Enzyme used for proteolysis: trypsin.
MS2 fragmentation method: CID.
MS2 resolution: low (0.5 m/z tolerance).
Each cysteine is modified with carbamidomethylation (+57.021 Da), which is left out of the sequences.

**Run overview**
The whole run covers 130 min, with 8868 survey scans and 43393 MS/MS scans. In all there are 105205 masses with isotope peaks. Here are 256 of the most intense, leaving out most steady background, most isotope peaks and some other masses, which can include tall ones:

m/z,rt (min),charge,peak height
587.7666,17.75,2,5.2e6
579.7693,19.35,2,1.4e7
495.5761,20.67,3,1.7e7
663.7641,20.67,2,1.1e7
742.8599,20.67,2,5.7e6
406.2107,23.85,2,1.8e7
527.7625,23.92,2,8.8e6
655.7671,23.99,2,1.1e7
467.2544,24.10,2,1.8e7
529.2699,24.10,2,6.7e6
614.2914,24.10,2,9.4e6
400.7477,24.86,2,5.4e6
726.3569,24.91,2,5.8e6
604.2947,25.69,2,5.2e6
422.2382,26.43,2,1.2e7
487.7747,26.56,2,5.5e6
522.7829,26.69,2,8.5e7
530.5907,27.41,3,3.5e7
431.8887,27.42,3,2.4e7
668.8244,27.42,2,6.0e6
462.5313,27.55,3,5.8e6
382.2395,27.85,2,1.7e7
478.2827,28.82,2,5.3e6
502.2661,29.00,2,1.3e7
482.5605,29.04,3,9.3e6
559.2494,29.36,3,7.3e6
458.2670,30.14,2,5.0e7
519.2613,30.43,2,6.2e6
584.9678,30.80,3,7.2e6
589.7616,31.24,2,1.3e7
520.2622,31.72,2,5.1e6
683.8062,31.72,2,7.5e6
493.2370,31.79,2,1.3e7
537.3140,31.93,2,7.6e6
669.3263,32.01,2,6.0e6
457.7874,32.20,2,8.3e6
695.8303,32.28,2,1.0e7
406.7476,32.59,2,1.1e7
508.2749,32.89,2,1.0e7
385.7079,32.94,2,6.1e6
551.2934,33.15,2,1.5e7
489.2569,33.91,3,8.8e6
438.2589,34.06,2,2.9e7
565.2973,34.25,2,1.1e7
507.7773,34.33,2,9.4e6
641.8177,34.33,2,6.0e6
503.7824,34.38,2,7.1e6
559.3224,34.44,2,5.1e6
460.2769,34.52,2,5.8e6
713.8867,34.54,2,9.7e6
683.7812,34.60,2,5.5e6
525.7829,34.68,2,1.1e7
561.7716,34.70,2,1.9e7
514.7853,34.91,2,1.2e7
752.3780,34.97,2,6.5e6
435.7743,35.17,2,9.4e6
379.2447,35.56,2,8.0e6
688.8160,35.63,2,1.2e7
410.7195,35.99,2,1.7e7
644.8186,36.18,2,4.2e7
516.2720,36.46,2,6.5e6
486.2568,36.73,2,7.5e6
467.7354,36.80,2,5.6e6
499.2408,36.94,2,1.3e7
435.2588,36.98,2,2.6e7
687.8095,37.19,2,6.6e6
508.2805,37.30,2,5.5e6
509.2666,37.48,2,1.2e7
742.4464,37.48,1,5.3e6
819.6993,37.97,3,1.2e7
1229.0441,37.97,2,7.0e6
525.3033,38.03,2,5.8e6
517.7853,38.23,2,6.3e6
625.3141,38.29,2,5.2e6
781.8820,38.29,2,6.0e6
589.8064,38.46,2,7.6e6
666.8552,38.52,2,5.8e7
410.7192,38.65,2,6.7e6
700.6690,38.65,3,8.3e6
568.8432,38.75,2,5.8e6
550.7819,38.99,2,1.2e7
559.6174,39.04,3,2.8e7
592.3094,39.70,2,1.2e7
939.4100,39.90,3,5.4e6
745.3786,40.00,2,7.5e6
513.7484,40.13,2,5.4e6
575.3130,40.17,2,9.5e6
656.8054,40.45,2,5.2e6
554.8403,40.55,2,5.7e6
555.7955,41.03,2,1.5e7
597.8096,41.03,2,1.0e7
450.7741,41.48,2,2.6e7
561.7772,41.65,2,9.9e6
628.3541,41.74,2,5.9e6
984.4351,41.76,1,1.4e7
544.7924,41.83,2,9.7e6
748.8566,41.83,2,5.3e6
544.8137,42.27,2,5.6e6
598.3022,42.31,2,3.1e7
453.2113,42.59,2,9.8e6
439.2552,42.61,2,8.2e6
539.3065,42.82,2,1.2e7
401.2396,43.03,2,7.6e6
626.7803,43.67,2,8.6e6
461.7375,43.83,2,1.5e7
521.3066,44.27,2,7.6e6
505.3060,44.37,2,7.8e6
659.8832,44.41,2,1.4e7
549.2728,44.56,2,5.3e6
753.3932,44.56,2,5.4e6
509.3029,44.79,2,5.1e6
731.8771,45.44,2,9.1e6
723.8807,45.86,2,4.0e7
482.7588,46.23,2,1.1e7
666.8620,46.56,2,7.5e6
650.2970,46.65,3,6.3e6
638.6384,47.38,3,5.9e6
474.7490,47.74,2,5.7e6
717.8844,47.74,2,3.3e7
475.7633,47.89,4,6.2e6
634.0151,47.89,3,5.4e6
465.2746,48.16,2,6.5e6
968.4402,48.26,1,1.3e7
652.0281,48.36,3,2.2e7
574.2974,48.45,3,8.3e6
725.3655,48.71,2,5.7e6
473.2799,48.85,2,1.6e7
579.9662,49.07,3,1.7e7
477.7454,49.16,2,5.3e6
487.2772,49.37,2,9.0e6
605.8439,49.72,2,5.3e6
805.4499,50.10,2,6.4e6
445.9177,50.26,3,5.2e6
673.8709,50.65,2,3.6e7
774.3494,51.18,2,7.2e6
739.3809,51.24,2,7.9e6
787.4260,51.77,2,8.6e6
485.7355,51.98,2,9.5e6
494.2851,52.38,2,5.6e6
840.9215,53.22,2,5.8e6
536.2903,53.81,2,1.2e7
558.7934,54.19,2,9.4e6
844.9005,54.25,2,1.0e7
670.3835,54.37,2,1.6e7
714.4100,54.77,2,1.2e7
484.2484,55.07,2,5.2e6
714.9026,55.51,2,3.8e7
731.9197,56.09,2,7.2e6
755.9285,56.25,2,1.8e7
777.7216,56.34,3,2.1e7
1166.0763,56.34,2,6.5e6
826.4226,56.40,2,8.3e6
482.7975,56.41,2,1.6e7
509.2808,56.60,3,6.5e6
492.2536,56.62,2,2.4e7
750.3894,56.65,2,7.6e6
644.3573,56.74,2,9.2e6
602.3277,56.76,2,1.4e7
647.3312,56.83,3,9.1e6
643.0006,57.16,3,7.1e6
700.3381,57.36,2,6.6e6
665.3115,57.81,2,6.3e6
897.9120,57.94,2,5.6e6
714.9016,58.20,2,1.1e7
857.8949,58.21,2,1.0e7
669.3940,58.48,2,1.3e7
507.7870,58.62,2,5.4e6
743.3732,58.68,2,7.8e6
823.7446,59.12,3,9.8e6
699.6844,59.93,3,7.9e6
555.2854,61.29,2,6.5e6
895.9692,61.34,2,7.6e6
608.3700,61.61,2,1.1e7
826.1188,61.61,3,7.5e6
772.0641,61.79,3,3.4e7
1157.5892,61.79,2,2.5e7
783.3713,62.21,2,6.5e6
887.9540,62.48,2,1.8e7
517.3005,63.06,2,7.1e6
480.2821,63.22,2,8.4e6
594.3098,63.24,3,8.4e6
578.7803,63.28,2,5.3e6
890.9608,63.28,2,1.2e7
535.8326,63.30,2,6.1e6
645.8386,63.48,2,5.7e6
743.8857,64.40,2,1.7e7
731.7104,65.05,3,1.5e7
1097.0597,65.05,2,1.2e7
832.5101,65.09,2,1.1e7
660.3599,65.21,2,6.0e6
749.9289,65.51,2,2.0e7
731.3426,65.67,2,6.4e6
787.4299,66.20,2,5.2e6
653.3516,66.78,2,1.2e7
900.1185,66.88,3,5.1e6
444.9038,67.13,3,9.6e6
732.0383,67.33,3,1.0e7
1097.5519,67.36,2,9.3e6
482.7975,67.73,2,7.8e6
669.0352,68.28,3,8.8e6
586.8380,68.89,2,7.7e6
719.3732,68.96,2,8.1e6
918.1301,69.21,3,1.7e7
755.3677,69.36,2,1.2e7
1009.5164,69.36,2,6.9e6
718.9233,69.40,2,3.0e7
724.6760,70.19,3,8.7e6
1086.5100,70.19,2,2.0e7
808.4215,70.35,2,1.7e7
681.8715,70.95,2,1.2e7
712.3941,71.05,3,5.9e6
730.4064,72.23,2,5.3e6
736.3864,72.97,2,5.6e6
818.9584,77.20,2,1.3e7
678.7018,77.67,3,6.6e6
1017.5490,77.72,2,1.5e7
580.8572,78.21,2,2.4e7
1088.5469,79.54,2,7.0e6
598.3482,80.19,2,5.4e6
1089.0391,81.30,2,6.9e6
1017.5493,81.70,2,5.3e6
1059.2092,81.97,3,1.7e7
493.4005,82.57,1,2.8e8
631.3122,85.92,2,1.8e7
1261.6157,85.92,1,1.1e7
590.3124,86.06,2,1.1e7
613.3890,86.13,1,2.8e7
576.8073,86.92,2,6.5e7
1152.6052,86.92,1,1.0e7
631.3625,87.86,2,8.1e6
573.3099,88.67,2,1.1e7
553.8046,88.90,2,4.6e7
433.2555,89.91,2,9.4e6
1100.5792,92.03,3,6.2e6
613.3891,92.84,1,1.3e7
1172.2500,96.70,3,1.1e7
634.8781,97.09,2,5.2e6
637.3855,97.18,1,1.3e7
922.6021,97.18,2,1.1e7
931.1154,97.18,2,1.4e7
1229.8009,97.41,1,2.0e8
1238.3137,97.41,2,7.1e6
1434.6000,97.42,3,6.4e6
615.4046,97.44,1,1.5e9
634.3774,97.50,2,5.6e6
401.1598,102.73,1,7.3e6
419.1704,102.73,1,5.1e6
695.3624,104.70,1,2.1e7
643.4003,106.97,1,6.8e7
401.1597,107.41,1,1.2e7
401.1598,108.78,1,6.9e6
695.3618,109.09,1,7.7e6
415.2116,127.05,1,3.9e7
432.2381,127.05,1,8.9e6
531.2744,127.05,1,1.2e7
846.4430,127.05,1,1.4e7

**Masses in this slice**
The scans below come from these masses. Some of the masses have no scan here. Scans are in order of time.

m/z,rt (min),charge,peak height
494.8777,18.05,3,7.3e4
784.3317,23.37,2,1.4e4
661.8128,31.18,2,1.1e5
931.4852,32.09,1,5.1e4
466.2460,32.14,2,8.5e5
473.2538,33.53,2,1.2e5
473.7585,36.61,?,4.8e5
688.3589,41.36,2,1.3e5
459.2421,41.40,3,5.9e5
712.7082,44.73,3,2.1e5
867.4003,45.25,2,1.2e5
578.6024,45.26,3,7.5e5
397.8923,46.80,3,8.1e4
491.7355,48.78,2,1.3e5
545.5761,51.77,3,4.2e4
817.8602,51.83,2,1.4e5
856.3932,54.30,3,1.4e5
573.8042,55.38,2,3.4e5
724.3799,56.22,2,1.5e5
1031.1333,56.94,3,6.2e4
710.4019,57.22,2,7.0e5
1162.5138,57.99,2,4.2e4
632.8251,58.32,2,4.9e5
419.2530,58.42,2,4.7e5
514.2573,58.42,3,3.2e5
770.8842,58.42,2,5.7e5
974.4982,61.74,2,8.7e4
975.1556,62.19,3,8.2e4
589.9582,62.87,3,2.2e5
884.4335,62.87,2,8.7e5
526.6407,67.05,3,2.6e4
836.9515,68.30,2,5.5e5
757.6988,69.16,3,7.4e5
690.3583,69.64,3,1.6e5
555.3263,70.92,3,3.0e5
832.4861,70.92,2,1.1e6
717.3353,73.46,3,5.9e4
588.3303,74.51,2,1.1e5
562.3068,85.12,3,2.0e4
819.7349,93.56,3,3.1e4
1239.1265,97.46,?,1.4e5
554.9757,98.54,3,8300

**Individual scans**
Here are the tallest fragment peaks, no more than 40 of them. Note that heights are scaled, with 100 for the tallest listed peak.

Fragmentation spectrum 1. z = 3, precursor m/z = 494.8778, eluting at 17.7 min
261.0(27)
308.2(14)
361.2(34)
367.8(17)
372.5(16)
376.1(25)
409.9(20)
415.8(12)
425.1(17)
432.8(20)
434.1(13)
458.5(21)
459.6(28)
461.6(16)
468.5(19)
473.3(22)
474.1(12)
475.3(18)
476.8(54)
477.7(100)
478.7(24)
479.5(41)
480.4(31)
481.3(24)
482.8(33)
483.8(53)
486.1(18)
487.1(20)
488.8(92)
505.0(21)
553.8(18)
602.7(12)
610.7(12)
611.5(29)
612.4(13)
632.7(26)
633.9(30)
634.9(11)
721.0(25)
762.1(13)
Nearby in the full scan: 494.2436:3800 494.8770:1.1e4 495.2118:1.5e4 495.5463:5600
Fragment annotation: {"y2 +NK": 261.0, "y3 +N[Deamidated]": 376.1, "y4 +E": 505.0, "y5 +E": 633.9, "y6 +S": 721.0, "y6^2": 361.2, "y8^2 +SF": 477.7, "y11^2 +THA": 632.7, "b6^2": 308.2, "b7 +F": 762.1, "b8^2 +S": 425.1, "b11^2 +EEN[Deamidated]": 611.5, "y4-18": 487.1, "prec-18^3": 488.8, "y5 M+1": 634.9}
Shortlist: {"AM[Oxidation]THASFSEEN[Deamidated]NK": 0.75, "AM[Oxidation]THASFSEENN[Deamidated]K": 0.20}
The fragments leave the site open.

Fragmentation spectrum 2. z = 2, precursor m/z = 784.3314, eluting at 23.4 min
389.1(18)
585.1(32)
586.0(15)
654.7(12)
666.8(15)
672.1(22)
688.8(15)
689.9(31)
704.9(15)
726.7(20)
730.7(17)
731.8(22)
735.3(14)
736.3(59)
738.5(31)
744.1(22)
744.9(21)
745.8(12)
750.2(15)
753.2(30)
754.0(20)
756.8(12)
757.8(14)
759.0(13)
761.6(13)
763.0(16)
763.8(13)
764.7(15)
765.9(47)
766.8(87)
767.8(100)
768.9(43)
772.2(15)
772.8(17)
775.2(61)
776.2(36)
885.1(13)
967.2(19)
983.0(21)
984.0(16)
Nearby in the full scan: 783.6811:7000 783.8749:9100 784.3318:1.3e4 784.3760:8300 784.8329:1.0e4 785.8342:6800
Fragment annotation: {"y3 +NQK": 389.1, "y5 +PV": 585.1, "y6 +S": 672.1, "y14^2": 689.9, "b10": 983.0, "b8-18": 763.0, "prec-18^2": 775.2, "y5 M+1": 586.0, "b10 M+1": 984.0}
Shortlist: {"[Acetyl]-M[Oxidation]EGSSGSSDSPVNQK": 0.90}

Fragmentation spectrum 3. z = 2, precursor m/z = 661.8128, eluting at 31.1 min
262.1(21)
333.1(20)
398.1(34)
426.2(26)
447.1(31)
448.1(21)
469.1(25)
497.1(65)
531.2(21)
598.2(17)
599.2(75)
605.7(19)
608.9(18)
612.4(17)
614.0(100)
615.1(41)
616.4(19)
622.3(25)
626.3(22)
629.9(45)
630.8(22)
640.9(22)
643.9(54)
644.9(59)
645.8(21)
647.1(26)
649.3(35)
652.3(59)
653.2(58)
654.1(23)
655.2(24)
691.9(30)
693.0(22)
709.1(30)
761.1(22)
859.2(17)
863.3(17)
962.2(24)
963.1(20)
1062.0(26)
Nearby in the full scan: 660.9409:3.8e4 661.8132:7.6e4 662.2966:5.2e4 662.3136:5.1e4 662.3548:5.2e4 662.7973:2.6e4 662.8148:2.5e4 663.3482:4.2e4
Fragment annotation: {"y6": 614.0, "y7 +M[Oxidation]": 761.1, "y9 +SN": 962.2, "y10^2 +V": 531.2, "b3 +GGF": 262.1, "b7": 709.1, "b9 +PG": 863.3, "a4": 333.1, "prec-18^2": 652.3, "y6 M+1": 615.1}
Shortlist: {"GGFVSNM[Oxidation]PGDVAR": 0.99}

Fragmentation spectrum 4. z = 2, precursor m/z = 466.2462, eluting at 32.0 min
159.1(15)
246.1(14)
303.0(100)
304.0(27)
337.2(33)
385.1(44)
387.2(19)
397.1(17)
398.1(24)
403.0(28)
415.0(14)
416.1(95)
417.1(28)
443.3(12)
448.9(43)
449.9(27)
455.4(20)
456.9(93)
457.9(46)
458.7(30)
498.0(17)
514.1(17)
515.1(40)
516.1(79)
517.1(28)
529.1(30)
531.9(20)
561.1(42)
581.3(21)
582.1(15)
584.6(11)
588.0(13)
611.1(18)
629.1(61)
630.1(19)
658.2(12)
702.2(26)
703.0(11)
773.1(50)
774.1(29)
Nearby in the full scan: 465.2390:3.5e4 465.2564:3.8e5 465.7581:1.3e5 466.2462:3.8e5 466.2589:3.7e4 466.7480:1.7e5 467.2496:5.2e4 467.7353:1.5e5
Fragment annotation: {"y2 +AR": 246.1, "y3 +G": 303.0, "y4 +L": 416.1, "y5 +L": 529.1, "y7 +DE": 773.1, "y7^2": 387.2, "b2 +SA": 159.1, "b4 +DE": 403.0, "b5 +L": 516.1, "b6 +L": 629.1, "b5-18": 498.0, "y6 or a7": 658.2, "prec-18^2": 456.9, "y4 M+1": 417.1, "b5 M+1": 517.1, "b6 M+1": 630.1, "y7 M+1": 774.1}
Shortlist: {"SADELLGAR": 0.99}

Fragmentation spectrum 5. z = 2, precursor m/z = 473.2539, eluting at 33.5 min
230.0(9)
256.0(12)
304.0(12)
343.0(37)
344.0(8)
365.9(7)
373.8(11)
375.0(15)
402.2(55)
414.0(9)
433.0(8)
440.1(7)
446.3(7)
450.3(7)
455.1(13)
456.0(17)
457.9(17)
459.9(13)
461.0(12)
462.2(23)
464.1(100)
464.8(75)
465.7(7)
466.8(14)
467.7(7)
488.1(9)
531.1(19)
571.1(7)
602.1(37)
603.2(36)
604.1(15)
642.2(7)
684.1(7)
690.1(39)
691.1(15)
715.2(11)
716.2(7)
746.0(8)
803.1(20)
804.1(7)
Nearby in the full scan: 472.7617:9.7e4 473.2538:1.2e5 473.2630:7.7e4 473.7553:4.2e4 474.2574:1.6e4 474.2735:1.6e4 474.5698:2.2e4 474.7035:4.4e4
Fragment annotation: {"y2 +ER": 304.0, "y3 +A": 375.0, "y4 +L": 488.1, "y5 +D": 603.2, "y6 +S": 690.1, "y7^2 +L": 402.2, "b3 +AAL": 256.0, "b4 +S": 343.0, "b6 +DL": 571.1, "b7 +A": 642.2, "b5-18": 440.1, "prec-18^2": 464.1, "y5 M+1": 604.1, "y6 M+1": 691.1}
Shortlist: {"AALSDLAER": 0.99}

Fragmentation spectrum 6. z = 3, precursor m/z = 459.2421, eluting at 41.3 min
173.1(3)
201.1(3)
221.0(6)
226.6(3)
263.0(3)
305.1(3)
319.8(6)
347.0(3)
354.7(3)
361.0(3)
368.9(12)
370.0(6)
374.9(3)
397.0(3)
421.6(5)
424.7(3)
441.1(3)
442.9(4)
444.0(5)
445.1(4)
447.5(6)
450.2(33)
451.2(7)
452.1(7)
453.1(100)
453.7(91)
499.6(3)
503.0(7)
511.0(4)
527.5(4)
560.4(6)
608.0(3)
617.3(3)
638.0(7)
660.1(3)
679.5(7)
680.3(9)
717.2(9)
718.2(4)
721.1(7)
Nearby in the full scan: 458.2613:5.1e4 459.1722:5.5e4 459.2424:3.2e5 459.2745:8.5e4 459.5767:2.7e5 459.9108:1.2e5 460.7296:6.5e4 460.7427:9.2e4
Fragment annotation: {"y7^2": 424.7, "y8^2 +R": 503.0, "y9^2 +D": 560.4}
Shortlist: {"QGADRPLWFASK": 0.98}

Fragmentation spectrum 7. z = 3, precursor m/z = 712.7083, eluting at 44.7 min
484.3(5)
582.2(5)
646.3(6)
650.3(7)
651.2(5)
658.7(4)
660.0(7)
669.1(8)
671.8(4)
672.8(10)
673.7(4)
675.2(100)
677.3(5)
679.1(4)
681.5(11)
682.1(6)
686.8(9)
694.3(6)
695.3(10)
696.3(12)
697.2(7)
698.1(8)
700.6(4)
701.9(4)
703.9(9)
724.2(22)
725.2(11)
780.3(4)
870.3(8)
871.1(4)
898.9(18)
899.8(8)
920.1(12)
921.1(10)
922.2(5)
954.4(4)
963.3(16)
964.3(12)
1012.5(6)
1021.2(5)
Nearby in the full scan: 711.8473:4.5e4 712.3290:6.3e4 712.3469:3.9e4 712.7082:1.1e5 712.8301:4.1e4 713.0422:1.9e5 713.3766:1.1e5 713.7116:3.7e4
Fragment annotation: {"y6": 724.2, "y16^2": 870.3, "y17^2 +G": 898.9, "y18^2 +E": 963.3, "y19^3 +P": 675.2, "y6 M+1": 725.2}
Shortlist: {"LPEGPYSAASPVKDPQNLPR": 0.90}

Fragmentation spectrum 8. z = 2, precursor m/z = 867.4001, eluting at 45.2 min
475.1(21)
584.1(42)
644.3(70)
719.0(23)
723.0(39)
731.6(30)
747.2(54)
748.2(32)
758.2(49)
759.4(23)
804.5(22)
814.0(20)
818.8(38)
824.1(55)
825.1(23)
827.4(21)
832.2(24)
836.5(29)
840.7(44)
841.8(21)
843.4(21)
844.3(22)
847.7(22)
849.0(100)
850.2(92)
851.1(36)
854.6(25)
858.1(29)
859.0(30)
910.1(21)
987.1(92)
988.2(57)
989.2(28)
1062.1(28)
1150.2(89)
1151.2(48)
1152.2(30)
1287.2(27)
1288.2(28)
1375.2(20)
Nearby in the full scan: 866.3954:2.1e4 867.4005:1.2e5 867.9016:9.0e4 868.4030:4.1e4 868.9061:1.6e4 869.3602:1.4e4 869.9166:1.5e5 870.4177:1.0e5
Fragment annotation: {"y4": 475.1, "y6 +TF": 723.0, "y7 +T": 824.1, "y8 +Y": 987.1, "y9 +Y": 1150.2, "y10 +H": 1287.2, "y10^2": 644.3, "y12^2 +VE": 758.2, "b5": 584.1, "b6 +Y": 747.2, "b7 +Y": 910.1, "a6": 719.0, "prec-18^2": 858.1, "prec-17^2": 859.0, "b6 M+1": 748.2, "y7 M+1": 825.1, "y8 M+1": 988.2, "y9 M+1": 1151.2}
Shortlist: {"AFVEHYYTTFDANR": 0.99}

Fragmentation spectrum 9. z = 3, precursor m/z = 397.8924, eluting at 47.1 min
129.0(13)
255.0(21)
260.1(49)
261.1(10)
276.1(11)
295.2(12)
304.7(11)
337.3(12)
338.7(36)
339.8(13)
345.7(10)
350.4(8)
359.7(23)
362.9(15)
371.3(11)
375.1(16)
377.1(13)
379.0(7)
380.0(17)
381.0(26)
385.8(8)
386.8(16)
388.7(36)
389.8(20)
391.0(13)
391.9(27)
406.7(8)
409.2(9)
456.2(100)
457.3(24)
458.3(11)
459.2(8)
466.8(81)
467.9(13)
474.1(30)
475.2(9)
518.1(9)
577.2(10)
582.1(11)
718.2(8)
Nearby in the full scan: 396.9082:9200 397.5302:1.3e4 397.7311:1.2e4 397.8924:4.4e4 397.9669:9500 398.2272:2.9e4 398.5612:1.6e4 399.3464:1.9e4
Fragment annotation: {"y2 +IK": 260.1, "y3 +D": 375.1, "y4 +V": 474.1, "b2 +FK": 276.1, "b4 +LE": 518.1, "b5^2 +A": 295.2, "b6 +E": 718.2, "b6^2": 359.7, "b7^2 +V": 409.2, "b8^2 +D": 466.8, "y1-18": 129.0, "y4-18": 456.2, "b6-18^2": 350.4, "prec-18^3": 391.9, "y4-18 M+1": 457.3, "y4 M+1": 475.2}
Shortlist: {"FKLEAEVDIK": 0.99}

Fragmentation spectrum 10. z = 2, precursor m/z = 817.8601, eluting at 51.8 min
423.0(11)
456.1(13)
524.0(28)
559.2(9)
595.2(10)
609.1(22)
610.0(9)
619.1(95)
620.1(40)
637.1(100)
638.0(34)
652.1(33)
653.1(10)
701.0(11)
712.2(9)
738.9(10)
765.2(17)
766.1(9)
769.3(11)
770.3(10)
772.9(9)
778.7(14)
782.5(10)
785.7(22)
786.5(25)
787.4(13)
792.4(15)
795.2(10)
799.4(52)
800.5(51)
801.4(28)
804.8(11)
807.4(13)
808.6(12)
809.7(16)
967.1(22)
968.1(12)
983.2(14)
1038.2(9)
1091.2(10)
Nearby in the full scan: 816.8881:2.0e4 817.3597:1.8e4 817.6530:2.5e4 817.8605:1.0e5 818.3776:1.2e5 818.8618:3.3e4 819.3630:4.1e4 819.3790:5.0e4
Fragment annotation: {"y4": 524.0, "y5 +A": 595.2, "y6 +G": 652.1, "y7 +L": 765.2, "y9 +SD": 967.1, "y10 +A": 1038.2, "b9": 983.2, "prec-18^2": 808.6, "y6 M+1": 653.1, "y7 M+1": 766.1, "y9 M+1": 968.1}
Shortlist: {"SFFSQASDLGADM[Oxidation]SR": 0.99}

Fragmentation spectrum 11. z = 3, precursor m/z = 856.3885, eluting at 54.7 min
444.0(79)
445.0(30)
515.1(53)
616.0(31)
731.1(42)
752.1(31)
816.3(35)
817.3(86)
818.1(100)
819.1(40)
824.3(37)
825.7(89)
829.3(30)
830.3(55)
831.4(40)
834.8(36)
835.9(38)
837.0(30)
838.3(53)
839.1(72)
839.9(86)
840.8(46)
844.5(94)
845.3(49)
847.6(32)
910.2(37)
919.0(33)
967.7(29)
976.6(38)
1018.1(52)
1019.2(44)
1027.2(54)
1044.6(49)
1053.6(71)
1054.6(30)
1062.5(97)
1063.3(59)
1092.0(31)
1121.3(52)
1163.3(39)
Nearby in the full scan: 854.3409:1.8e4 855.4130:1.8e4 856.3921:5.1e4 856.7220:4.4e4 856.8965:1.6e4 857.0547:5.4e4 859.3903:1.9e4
Fragment annotation: no ion series assigned
Shortlist: unidentified

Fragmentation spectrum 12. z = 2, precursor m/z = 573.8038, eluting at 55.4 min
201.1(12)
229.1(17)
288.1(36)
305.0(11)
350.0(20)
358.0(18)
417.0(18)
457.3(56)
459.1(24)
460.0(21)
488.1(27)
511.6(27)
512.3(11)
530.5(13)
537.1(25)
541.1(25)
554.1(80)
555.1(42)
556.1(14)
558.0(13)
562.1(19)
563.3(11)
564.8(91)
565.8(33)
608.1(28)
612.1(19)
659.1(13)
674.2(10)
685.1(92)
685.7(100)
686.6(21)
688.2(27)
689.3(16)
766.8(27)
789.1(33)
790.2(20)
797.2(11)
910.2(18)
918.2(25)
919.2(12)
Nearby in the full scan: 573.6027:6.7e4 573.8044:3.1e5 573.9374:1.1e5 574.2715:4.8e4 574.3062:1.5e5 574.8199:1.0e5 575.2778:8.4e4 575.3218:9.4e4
Fragment annotation: {"y3 +ELR": 417.0, "y4 +A": 488.1, "y6 +IS": 688.2, "y7 +T": 789.1, "y8 +E": 918.2, "b2 +DL": 229.1, "b3 +E": 358.0, "b4 +T": 459.1, "b6 +IS": 659.1, "b5-18": 554.1, "a2": 201.1, "y2 or y5^2": 288.1, "prec-18^2": 564.8, "y6 M+1": 689.3, "y7 M+1": 790.2, "y8 M+1": 919.2}
Shortlist: {"DLETISAELR": 0.99}

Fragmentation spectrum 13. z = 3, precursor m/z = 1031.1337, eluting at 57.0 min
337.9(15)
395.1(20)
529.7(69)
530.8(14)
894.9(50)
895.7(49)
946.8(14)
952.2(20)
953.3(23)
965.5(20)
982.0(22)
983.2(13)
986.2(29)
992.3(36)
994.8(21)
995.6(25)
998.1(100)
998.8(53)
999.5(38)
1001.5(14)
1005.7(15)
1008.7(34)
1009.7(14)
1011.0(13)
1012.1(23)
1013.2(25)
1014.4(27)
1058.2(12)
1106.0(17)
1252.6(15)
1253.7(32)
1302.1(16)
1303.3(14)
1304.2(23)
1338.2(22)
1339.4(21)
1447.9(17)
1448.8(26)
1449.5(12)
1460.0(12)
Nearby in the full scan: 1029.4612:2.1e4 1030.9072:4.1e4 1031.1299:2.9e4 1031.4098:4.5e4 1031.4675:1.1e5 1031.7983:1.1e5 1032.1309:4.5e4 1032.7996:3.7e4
Fragment annotation: {"y5^2": 337.9, "y6^2 +D": 395.1, "y8 +PD": 1001.5, "y9^2 +G": 529.7, "y17^2": 894.9, "y25^2": 1338.2, "y26^3 +Y": 946.8, "y28^3 +PG": 998.1, "b20-18^2 or y19^2": 1008.7}
Shortlist: {"VPGYGLCTNIIN[Deamidated]GGVECGGNGPDDRVEDR": 0.70, "VPGYGLCTNIINGGVECGGN[Deamidated]GPDDRVEDR": 0.10, "VPGYGLCTN[Deamidated]IINGGVECGGNGPDDRVEDR": 0.05}
The fragments leave the site open.

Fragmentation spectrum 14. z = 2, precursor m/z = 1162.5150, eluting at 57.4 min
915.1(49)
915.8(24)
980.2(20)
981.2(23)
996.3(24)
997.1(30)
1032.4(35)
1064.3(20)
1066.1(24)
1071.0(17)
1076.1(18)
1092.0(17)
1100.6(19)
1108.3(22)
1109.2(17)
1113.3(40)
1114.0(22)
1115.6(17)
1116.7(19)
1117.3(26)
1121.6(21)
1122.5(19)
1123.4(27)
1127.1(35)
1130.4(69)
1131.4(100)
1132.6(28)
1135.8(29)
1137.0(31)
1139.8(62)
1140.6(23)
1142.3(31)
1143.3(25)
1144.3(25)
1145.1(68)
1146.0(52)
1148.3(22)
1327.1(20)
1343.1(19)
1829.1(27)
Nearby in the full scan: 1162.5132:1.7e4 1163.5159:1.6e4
Fragment annotation: {"y17^2": 915.1, "y20^2 +TCY": 1127.1}
Shortlist: {"ATCYPSFM[Oxidation]EQLSSSASAVESR": 0.90}

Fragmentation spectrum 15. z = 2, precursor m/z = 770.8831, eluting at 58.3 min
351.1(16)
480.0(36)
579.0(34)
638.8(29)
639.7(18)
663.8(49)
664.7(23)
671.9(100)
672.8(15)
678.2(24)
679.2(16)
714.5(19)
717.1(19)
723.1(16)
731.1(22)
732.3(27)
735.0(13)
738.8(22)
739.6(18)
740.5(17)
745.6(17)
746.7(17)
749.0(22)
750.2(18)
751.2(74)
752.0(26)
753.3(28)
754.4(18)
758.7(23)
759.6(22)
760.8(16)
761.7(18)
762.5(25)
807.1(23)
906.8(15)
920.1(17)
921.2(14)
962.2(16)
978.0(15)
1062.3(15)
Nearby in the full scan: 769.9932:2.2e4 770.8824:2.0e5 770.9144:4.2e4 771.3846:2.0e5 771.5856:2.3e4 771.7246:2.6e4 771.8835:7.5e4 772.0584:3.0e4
Fragment annotation: {"y3 +GM[Oxidation]K": 351.1, "y4 +E": 480.0, "y5 +V": 579.0, "y6 +V": 678.2, "y7 +E": 807.1, "y8 +L": 920.1, "y11^2 +YNE": 663.8, "b8": 962.2, "b6-17": 717.1, "prec-18^2": 761.7}
Shortlist: {"TLYNELEVVEGM[Oxidation]K": 0.99}

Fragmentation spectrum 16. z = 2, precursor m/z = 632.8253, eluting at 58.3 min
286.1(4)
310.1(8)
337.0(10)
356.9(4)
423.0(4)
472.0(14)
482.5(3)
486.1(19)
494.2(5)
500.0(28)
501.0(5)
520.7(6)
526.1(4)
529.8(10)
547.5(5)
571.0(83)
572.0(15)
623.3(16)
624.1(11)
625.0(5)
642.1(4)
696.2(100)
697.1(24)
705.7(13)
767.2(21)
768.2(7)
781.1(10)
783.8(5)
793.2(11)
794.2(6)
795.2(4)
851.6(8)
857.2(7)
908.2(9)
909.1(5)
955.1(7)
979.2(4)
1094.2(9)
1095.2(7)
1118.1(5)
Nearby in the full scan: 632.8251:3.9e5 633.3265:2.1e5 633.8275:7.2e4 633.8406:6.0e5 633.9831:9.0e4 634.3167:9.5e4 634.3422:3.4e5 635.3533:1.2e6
Fragment annotation: {"y2 +YK": 310.1, "y3 +L": 423.0, "y4 +A": 494.2, "y5 +E": 623.3, "y7 +GL": 793.2, "y8 +D": 908.2, "y9 +A": 979.2, "y10 +D": 1094.2, "y10^2": 547.5, "b3 +GID": 286.1, "b4 +A": 356.9, "b5 +D": 472.0, "b7 +GL": 642.1, "b10 +EAL": 955.1, "b11 +Y": 1118.1, "y7 M+1": 794.2, "y8 M+1": 909.1, "y10 M+1": 1095.2}
Shortlist: {"GIDADGLEALYK": 0.99}

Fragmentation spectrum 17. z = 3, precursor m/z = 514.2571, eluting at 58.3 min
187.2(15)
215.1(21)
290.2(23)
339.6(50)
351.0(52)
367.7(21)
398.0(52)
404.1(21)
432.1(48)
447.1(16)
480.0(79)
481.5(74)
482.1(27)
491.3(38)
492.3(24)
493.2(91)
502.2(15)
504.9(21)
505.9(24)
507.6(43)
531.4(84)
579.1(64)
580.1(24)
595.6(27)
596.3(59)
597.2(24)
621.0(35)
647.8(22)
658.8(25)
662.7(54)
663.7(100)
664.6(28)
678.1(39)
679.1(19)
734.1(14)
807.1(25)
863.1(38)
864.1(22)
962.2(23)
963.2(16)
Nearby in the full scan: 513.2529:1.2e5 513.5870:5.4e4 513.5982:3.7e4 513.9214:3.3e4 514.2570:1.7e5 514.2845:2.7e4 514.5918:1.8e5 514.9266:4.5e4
Same neutral mass as scan 15, at another charge and at about the same time. The peaks in common include scan 15's b8, y3, y4, y5, y6, y7 and y11^2.
Fragment annotation: {"y3 +GM[Oxidation]K": 351.0, "y4 +E": 480.0, "y5 +V": 579.1, "y5^2": 290.2, "y6 +V": 678.1, "y6^2": 339.6, "y7 +E": 807.1, "y7^2": 404.1, "y11^2": 663.7, "b2 +TL": 215.1, "b5 +YNE": 621.0, "b6 +L": 734.1, "b6^2": 367.7, "b7 +E": 863.1, "b7^2": 432.1, "b8 +V": 962.2, "b8^2": 481.5, "b9^2 +V": 531.4, "b10^2 +E": 596.3, "y5 M+1": 580.1, "y6 M+1": 679.1, "b7 M+1": 864.1, "b8 M+1": 963.2}
Shortlist: {"TLYNELEVVEGM[Oxidation]K": 0.99}

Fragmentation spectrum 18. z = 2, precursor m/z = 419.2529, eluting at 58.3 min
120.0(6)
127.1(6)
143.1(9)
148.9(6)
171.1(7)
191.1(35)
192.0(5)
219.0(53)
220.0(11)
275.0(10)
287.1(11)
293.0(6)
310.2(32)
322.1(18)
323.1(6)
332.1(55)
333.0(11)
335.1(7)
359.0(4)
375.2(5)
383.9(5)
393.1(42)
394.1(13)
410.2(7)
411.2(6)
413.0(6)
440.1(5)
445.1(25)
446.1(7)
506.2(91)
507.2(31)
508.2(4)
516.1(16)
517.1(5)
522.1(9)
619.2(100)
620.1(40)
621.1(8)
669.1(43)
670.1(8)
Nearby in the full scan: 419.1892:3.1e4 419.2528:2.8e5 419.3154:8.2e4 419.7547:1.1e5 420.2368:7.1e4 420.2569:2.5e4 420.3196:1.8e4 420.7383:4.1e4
Fragment annotation: {"y2 +FR": 322.1, "y3 +A": 393.1, "y4 +I": 506.2, "y5 +I": 619.2, "y5^2": 310.2, "b2 +AF": 219.0, "b3 +I": 332.1, "b4 +I": 445.1, "b5 +A": 516.1, "a2": 191.1, "prec-18^2": 410.2, "imm. F": 120.0, "y3 M+1": 394.1, "b4 M+1": 446.1, "y4 M+1": 507.2, "b5 M+1": 517.1, "y5 M+1": 620.1}
Shortlist: {"AFIIAFR": 0.98}

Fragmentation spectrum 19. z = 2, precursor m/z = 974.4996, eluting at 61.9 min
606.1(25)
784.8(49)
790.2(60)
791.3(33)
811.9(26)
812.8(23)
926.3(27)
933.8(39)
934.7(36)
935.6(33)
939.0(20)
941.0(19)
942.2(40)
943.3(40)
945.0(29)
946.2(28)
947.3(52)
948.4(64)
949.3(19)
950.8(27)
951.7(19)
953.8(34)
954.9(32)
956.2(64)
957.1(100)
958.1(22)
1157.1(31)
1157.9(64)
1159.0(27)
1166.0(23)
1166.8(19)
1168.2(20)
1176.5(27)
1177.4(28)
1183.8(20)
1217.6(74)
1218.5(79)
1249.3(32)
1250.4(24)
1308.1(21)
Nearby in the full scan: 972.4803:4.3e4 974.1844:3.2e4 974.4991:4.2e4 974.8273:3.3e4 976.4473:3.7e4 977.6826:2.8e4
Fragment annotation: {"y6": 606.1, "y8 +AL": 790.2, "y13": 1249.3, "y8 M+1": 791.3, "y13 M+1": 1250.4}
Shortlist: {"FSISTYSDTGVALTSTAVK": 0.60}

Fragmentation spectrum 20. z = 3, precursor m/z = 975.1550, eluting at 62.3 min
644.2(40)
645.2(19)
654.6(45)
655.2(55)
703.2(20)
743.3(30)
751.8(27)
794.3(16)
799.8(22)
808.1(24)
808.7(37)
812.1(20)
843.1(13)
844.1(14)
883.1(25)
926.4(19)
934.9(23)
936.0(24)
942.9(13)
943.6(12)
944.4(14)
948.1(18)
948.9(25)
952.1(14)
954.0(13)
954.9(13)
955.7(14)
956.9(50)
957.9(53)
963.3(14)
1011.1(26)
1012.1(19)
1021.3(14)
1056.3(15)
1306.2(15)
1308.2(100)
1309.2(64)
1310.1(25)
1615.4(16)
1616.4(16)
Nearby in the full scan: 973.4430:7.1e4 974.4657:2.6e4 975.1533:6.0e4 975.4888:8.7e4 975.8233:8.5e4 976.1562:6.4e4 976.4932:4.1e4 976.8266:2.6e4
Fragment annotation: {"y6": 812.1, "y7 +A": 883.1, "y8 +A": 954.0, "y9 +G": 1011.1, "y12 +PAE": 1308.2, "y12^2": 654.6, "b12^2": 644.2, "b14^2 +DT": 751.8, "b15^2 +L": 808.7, "b18^2 +PAE": 956.9, "b20^2 +GA": 1021.3, "b21^2 +A": 1056.3, "y9 M+1": 1012.1, "y12 M+1": 1309.2}
Shortlist: {"VPIPPAHIYAINDTLPAEGAAEDYETR": 0.90}

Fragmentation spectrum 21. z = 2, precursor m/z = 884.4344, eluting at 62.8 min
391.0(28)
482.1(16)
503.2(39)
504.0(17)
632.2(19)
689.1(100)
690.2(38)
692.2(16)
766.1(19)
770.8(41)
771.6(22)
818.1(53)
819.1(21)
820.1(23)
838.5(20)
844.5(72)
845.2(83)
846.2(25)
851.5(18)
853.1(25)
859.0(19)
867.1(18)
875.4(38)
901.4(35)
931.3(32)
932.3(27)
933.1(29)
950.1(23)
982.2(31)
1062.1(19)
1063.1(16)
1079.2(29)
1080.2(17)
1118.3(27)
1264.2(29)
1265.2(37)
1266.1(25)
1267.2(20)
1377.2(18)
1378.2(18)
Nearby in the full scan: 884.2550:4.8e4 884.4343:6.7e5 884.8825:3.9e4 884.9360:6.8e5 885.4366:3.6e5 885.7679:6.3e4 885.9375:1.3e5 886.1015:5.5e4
Fragment annotation: {"y5": 503.2, "y6 +E": 632.2, "y7 +G": 689.1, "y8 +E": 818.1, "y9 +L": 931.3, "y12 +M[Oxidation]DA": 1264.2, "y14^2 +YI": 770.8, "b3 +NLY": 391.0, "b6 +IM[Oxidation]D": 766.1, "b8 +AL": 950.1, "b9 +E": 1079.2, "b11 +GE": 1265.2, "b7-17": 820.1, "b8-17": 933.1, "b10-18": 1118.3, "prec-18^2": 875.4, "y7 M+1": 690.2, "b9 M+1": 1080.2, "b11 M+1": 1266.1}
Shortlist: {"NLYIM[Oxidation]DALEGETGGIR": 0.99}

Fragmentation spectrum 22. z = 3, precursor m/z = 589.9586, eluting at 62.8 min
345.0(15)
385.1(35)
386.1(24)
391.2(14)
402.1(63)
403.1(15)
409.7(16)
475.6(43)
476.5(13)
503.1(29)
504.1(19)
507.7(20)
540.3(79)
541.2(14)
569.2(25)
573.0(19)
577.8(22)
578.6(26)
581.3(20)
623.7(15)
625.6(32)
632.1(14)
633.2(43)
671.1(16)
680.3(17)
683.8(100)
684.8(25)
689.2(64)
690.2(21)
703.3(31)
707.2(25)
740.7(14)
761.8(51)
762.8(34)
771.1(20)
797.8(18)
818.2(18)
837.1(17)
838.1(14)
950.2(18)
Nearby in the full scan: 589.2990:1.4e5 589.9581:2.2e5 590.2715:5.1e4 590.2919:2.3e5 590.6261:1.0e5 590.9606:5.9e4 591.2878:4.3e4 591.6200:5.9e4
Same neutral mass as scan 21, at another charge and at about the same time. Shared peaks include scan 21's b8, y5, y6, y7 and y8.
Fragment annotation: {"y3 +GIR": 345.0, "y4 +G": 402.1, "y5 +T": 503.1, "y6 +E": 632.1, "y7 +G": 689.2, "y8 +E": 818.2, "y8^2": 409.7, "b8": 950.2, "b8^2": 475.6, "b9^2 +E": 540.3, "b12^2 +GET": 683.8, "b14^2 +GG": 740.7, "y4-17": 385.1, "y13-18^2": 680.3, "b13-18^2": 703.3, "y4 M+1": 403.1, "y7 M+1": 690.2}
Shortlist: {"NLYIM[Oxidation]DALEGETGGIR": 0.99}

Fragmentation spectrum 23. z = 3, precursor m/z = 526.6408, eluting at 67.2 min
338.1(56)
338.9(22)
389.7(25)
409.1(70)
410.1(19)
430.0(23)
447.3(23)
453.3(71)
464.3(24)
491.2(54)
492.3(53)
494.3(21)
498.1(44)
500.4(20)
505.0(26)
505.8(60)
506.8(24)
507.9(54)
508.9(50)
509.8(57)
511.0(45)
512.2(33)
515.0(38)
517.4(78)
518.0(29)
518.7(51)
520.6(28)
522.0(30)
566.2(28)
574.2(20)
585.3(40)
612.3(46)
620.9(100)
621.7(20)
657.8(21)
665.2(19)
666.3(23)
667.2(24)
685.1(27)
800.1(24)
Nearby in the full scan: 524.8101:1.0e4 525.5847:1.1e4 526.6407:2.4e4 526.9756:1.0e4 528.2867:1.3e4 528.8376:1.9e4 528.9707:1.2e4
Fragment annotation: {"y2 +YR": 338.1, "y3 +A": 409.1, "y4 +I": 522.0, "y5 +Y": 685.1, "y6 +D": 800.1, "b8^2": 389.7, "b9^2 +D": 447.3, "b12^2 +YIA": 620.9, "y5-18": 667.2, "a6": 566.2, "b11^2 or y10^2": 585.3, "prec-18^3": 520.6}
Shortlist: {"AKPLIALADYIAYR": 0.99}

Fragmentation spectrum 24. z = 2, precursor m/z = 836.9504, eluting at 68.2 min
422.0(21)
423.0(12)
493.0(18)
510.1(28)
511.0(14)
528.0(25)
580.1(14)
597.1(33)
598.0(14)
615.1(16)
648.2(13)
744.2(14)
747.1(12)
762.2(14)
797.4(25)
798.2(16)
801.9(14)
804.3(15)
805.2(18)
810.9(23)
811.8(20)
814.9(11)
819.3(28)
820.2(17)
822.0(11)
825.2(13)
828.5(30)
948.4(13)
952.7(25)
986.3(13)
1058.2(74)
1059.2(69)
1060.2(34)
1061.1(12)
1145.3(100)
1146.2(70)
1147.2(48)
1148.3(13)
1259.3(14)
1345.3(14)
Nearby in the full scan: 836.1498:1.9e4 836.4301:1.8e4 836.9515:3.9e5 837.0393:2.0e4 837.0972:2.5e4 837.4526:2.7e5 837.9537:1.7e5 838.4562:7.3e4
Fragment annotation: {"y5": 648.2, "y6 +V": 747.1, "y9 +PDV": 1058.2, "y10 +S": 1145.3, "y12 +SI": 1345.3, "y14^2 +AA": 744.2, "b6": 528.0, "b7 +S": 615.1, "b6-18": 510.1, "b7-18": 597.1, "prec-17^2": 828.5, "y10 M+1": 1146.2}
Shortlist: {"GQAASISPDVVQM[Oxidation]LLK": 0.90}

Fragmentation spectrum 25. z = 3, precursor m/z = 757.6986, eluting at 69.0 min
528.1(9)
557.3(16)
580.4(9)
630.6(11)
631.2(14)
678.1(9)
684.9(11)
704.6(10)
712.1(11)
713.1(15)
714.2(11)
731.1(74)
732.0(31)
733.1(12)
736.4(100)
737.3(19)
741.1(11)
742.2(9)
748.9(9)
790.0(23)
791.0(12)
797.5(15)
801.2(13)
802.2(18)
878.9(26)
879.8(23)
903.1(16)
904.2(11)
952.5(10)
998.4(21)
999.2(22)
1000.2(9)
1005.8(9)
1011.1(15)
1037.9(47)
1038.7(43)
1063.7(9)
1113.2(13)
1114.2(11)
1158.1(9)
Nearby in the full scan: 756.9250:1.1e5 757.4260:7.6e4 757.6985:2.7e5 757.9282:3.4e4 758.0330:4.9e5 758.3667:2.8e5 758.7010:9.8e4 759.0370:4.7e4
Fragment annotation: {"y4": 528.1, "y6 +YV": 790.0, "y7 +L": 903.1, "y9 +PL": 1113.2, "y9^2": 557.3, "y10^2 +M[Oxidation]": 630.6, "y13^2 +AFD": 797.5, "y14^2 +Y": 878.9, "y15^2 +F": 952.5, "y17^2 +GN": 1037.9, "b6": 678.1, "b9 +AFD": 1011.1, "b10 +M[Oxidation]": 1158.1, "b12^2 +PL": 684.9, "b13^2 +L": 741.1, "b17^2": 998.4, "y8-17": 999.2, "b7-18": 731.1, "b7-18 M+1": 732.0, "y6 M+1": 791.0, "y7 M+1": 904.2, "y8-17 M+1": 1000.2, "y9 M+1": 1114.2}
Shortlist: {"PVGNFYAFDM[Oxidation]PLLYVHDEK": 0.99}

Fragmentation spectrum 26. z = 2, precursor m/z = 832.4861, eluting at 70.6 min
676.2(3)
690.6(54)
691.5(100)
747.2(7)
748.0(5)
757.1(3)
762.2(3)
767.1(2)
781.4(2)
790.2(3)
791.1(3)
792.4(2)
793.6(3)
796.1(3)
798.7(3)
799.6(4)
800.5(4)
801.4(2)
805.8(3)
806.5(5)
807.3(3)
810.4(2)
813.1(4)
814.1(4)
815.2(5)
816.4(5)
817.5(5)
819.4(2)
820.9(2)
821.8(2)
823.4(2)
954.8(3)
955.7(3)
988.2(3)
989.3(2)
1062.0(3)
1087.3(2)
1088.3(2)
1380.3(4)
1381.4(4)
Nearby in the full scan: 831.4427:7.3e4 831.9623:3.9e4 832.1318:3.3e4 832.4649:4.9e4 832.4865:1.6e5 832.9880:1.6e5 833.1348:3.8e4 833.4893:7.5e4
Fragment annotation: {"y12^2": 690.6}
Shortlist: {"GLLPPVVITQELQEK": 0.90}

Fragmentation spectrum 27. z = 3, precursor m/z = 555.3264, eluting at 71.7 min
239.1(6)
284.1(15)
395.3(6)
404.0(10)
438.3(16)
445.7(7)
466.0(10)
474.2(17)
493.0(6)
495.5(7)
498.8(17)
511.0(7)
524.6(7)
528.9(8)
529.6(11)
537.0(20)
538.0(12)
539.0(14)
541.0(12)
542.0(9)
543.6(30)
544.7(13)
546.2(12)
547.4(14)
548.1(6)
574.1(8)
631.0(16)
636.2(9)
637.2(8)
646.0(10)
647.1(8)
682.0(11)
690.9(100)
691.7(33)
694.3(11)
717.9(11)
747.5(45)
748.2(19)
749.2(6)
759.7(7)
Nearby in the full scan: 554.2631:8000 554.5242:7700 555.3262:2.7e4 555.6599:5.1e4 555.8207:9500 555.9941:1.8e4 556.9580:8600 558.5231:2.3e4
Fragment annotation: {"y3 +QEK": 404.0, "y5 +EL": 646.0, "y7^2 +TQ": 438.3, "y12^2": 690.9, "y13^2 +L": 747.5, "b3 +GLL": 284.1, "b8^2": 395.3, "b9^2 +T": 445.7, "b11^2 +QE": 574.1, "b12^2 +L": 631.0}
Shortlist: {"GLLPPVVITQELQEK": 0.90}

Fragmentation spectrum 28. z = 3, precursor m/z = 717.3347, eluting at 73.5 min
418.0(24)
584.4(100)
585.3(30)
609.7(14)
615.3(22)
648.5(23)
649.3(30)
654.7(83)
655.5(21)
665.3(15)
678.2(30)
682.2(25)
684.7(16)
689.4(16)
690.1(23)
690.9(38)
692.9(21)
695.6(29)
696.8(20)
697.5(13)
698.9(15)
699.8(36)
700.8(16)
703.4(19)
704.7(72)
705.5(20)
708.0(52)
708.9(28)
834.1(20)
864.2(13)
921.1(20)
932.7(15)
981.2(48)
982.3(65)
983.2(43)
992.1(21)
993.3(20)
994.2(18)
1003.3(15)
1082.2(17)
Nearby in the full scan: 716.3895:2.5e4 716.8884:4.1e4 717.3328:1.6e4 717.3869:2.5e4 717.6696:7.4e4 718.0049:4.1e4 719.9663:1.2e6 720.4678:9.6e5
Fragment annotation: no ion series assigned
Shortlist: not identified

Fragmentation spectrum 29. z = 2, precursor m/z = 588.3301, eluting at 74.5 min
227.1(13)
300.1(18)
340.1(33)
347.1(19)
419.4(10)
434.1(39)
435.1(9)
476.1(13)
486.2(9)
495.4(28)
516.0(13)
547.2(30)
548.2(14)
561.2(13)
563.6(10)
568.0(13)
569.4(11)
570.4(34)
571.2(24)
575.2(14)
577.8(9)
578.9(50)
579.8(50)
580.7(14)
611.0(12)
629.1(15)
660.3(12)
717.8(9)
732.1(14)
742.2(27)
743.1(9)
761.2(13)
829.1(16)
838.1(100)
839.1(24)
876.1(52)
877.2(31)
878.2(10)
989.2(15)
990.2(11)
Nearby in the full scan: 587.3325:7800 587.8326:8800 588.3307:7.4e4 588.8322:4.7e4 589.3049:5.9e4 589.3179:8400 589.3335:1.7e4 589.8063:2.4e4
Fragment annotation: {"y3 +SIK": 347.1, "y4 +S": 434.1, "y5 +I": 547.2, "y6 +I": 660.3, "y7 +T": 761.2, "y8 +D": 876.1, "y9 +I": 989.2, "y9^2": 495.4, "b3 +DAI": 300.1, "b5 +DT": 516.0, "b6 +I": 629.1, "b7 +I": 742.2, "b8 +S": 829.1, "b6-18": 611.0, "prec-18^2": 578.9, "y4 M+1": 435.1, "y5 M+1": 548.2, "b7 M+1": 743.1, "y8 M+1": 877.2, "y9 M+1": 990.2}
Shortlist: {"DAIDTIISSIK": 0.99}

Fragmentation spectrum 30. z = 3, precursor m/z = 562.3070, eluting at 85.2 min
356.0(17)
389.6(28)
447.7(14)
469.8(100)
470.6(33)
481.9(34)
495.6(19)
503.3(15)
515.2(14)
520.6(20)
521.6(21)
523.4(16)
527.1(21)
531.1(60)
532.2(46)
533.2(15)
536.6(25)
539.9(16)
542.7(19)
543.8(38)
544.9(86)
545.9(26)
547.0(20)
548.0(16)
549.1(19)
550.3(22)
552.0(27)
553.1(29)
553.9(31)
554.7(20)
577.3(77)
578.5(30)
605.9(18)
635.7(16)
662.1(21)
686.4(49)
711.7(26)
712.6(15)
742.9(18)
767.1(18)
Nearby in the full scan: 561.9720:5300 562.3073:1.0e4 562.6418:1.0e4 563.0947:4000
Fragment annotation: {"y5": 531.1, "b9^2": 577.3, "b10^2 +G": 605.9}
Shortlist: {"KFEM[Oxidation]LLDFLGLVDK as its M+1 isotope": 0.95}

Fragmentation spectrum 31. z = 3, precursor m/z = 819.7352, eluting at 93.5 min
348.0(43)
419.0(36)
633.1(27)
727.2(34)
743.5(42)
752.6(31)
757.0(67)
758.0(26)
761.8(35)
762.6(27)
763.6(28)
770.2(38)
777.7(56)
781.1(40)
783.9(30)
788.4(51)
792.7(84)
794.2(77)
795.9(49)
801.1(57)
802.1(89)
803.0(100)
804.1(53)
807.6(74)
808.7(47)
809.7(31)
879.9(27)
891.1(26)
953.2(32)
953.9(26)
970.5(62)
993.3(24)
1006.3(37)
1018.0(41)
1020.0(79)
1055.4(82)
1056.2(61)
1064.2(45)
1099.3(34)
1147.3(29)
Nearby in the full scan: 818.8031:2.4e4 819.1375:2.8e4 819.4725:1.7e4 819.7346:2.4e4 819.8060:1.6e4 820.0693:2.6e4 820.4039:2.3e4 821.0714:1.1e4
Fragment annotation: {"y3 +SNK": 348.0, "y4 +A": 419.0, "y6 +DV": 633.1, "y8 +EE": 891.1, "y18^2": 1006.3, "b9": 993.3, "b13^2": 727.2, "b14^2 +L": 783.9, "b17^2 +EED": 970.5, "b18^2 +V": 1020.0, "b19^2 +A": 1055.4, "b20^2 +S": 1099.3, "b21-18^2 or b21-17^2": 1147.3}
Shortlist: {"AVFQAYIEAAEIM[Oxidation]LEEDVASNK": 0.90}

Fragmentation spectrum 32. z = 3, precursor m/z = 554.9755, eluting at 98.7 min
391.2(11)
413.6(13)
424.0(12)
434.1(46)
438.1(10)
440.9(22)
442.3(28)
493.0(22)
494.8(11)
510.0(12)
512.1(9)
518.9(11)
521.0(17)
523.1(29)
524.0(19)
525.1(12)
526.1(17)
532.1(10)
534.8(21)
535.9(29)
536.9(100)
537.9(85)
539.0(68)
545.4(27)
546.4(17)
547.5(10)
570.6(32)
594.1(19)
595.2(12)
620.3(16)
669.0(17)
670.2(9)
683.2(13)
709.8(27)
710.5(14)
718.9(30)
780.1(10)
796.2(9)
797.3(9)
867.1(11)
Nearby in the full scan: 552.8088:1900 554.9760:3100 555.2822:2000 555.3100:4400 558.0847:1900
Fragment annotation: {"y3 +NYK": 424.0, "y4 +V": 523.1, "y5 +A": 594.1, "y6 +W": 780.1, "y7^2 +S": 434.1, "y12^2": 718.9, "b6": 683.2, "b7 +L": 796.2, "b8^2 +S": 442.3, "b10^2 +WA": 570.6, "b11^2 +V": 620.3}
Shortlist: {"LILDDLLSWAVNYK": 0.99}

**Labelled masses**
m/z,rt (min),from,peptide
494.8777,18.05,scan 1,AM[Oxidation]THASFSEEN[Deamidated]NK (site uncertain)
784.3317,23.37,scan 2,[Acetyl]-M[Oxidation]EGSSGSSDSPVNQK
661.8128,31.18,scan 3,GGFVSNM[Oxidation]PGDVAR
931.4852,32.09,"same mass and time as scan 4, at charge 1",SADELLGAR
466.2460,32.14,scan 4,SADELLGAR
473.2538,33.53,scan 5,AALSDLAER
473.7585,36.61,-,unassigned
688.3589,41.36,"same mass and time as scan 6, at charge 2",QGADRPLWFASK
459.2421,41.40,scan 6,QGADRPLWFASK
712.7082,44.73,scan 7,LPEGPYSAASPVKDPQNLPR
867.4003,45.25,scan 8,AFVEHYYTTFDANR
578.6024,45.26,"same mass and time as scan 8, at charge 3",AFVEHYYTTFDANR
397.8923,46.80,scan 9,FKLEAEVDIK
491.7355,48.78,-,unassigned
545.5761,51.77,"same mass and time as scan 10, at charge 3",SFFSQASDLGADM[Oxidation]SR
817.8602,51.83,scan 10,SFFSQASDLGADM[Oxidation]SR
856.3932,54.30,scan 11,unassigned
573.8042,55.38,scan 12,DLETISAELR
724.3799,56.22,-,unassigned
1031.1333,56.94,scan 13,VPGYGLCTNIIN[Deamidated]GGVECGGNGPDDRVEDR (site uncertain)
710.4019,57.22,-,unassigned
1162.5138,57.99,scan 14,ATCYPSFM[Oxidation]EQLSSSASAVESR
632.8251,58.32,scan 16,GIDADGLEALYK
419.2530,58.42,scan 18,AFIIAFR
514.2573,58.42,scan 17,TLYNELEVVEGM[Oxidation]K
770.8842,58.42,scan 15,TLYNELEVVEGM[Oxidation]K
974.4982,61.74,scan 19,FSISTYSDTGVALTSTAVK (uncertain)
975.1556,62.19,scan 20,VPIPPAHIYAINDTLPAEGAAEDYETR
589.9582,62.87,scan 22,NLYIM[Oxidation]DALEGETGGIR
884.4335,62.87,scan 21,NLYIM[Oxidation]DALEGETGGIR
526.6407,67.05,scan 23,AKPLIALADYIAYR
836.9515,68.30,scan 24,GQAASISPDVVQM[Oxidation]LLK
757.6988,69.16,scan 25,PVGNFYAFDM[Oxidation]PLLYVHDEK
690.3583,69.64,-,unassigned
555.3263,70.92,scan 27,GLLPPVVITQELQEK
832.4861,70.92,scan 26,GLLPPVVITQELQEK
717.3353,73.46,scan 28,unassigned
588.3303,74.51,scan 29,DAIDTIISSIK
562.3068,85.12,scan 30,KFEM[Oxidation]LLDFLGLVDK as its M+1 isotope
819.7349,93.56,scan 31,AVFQAYIEAAEIM[Oxidation]LEEDVASNK
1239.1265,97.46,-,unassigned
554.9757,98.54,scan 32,LILDDLLSWAVNYK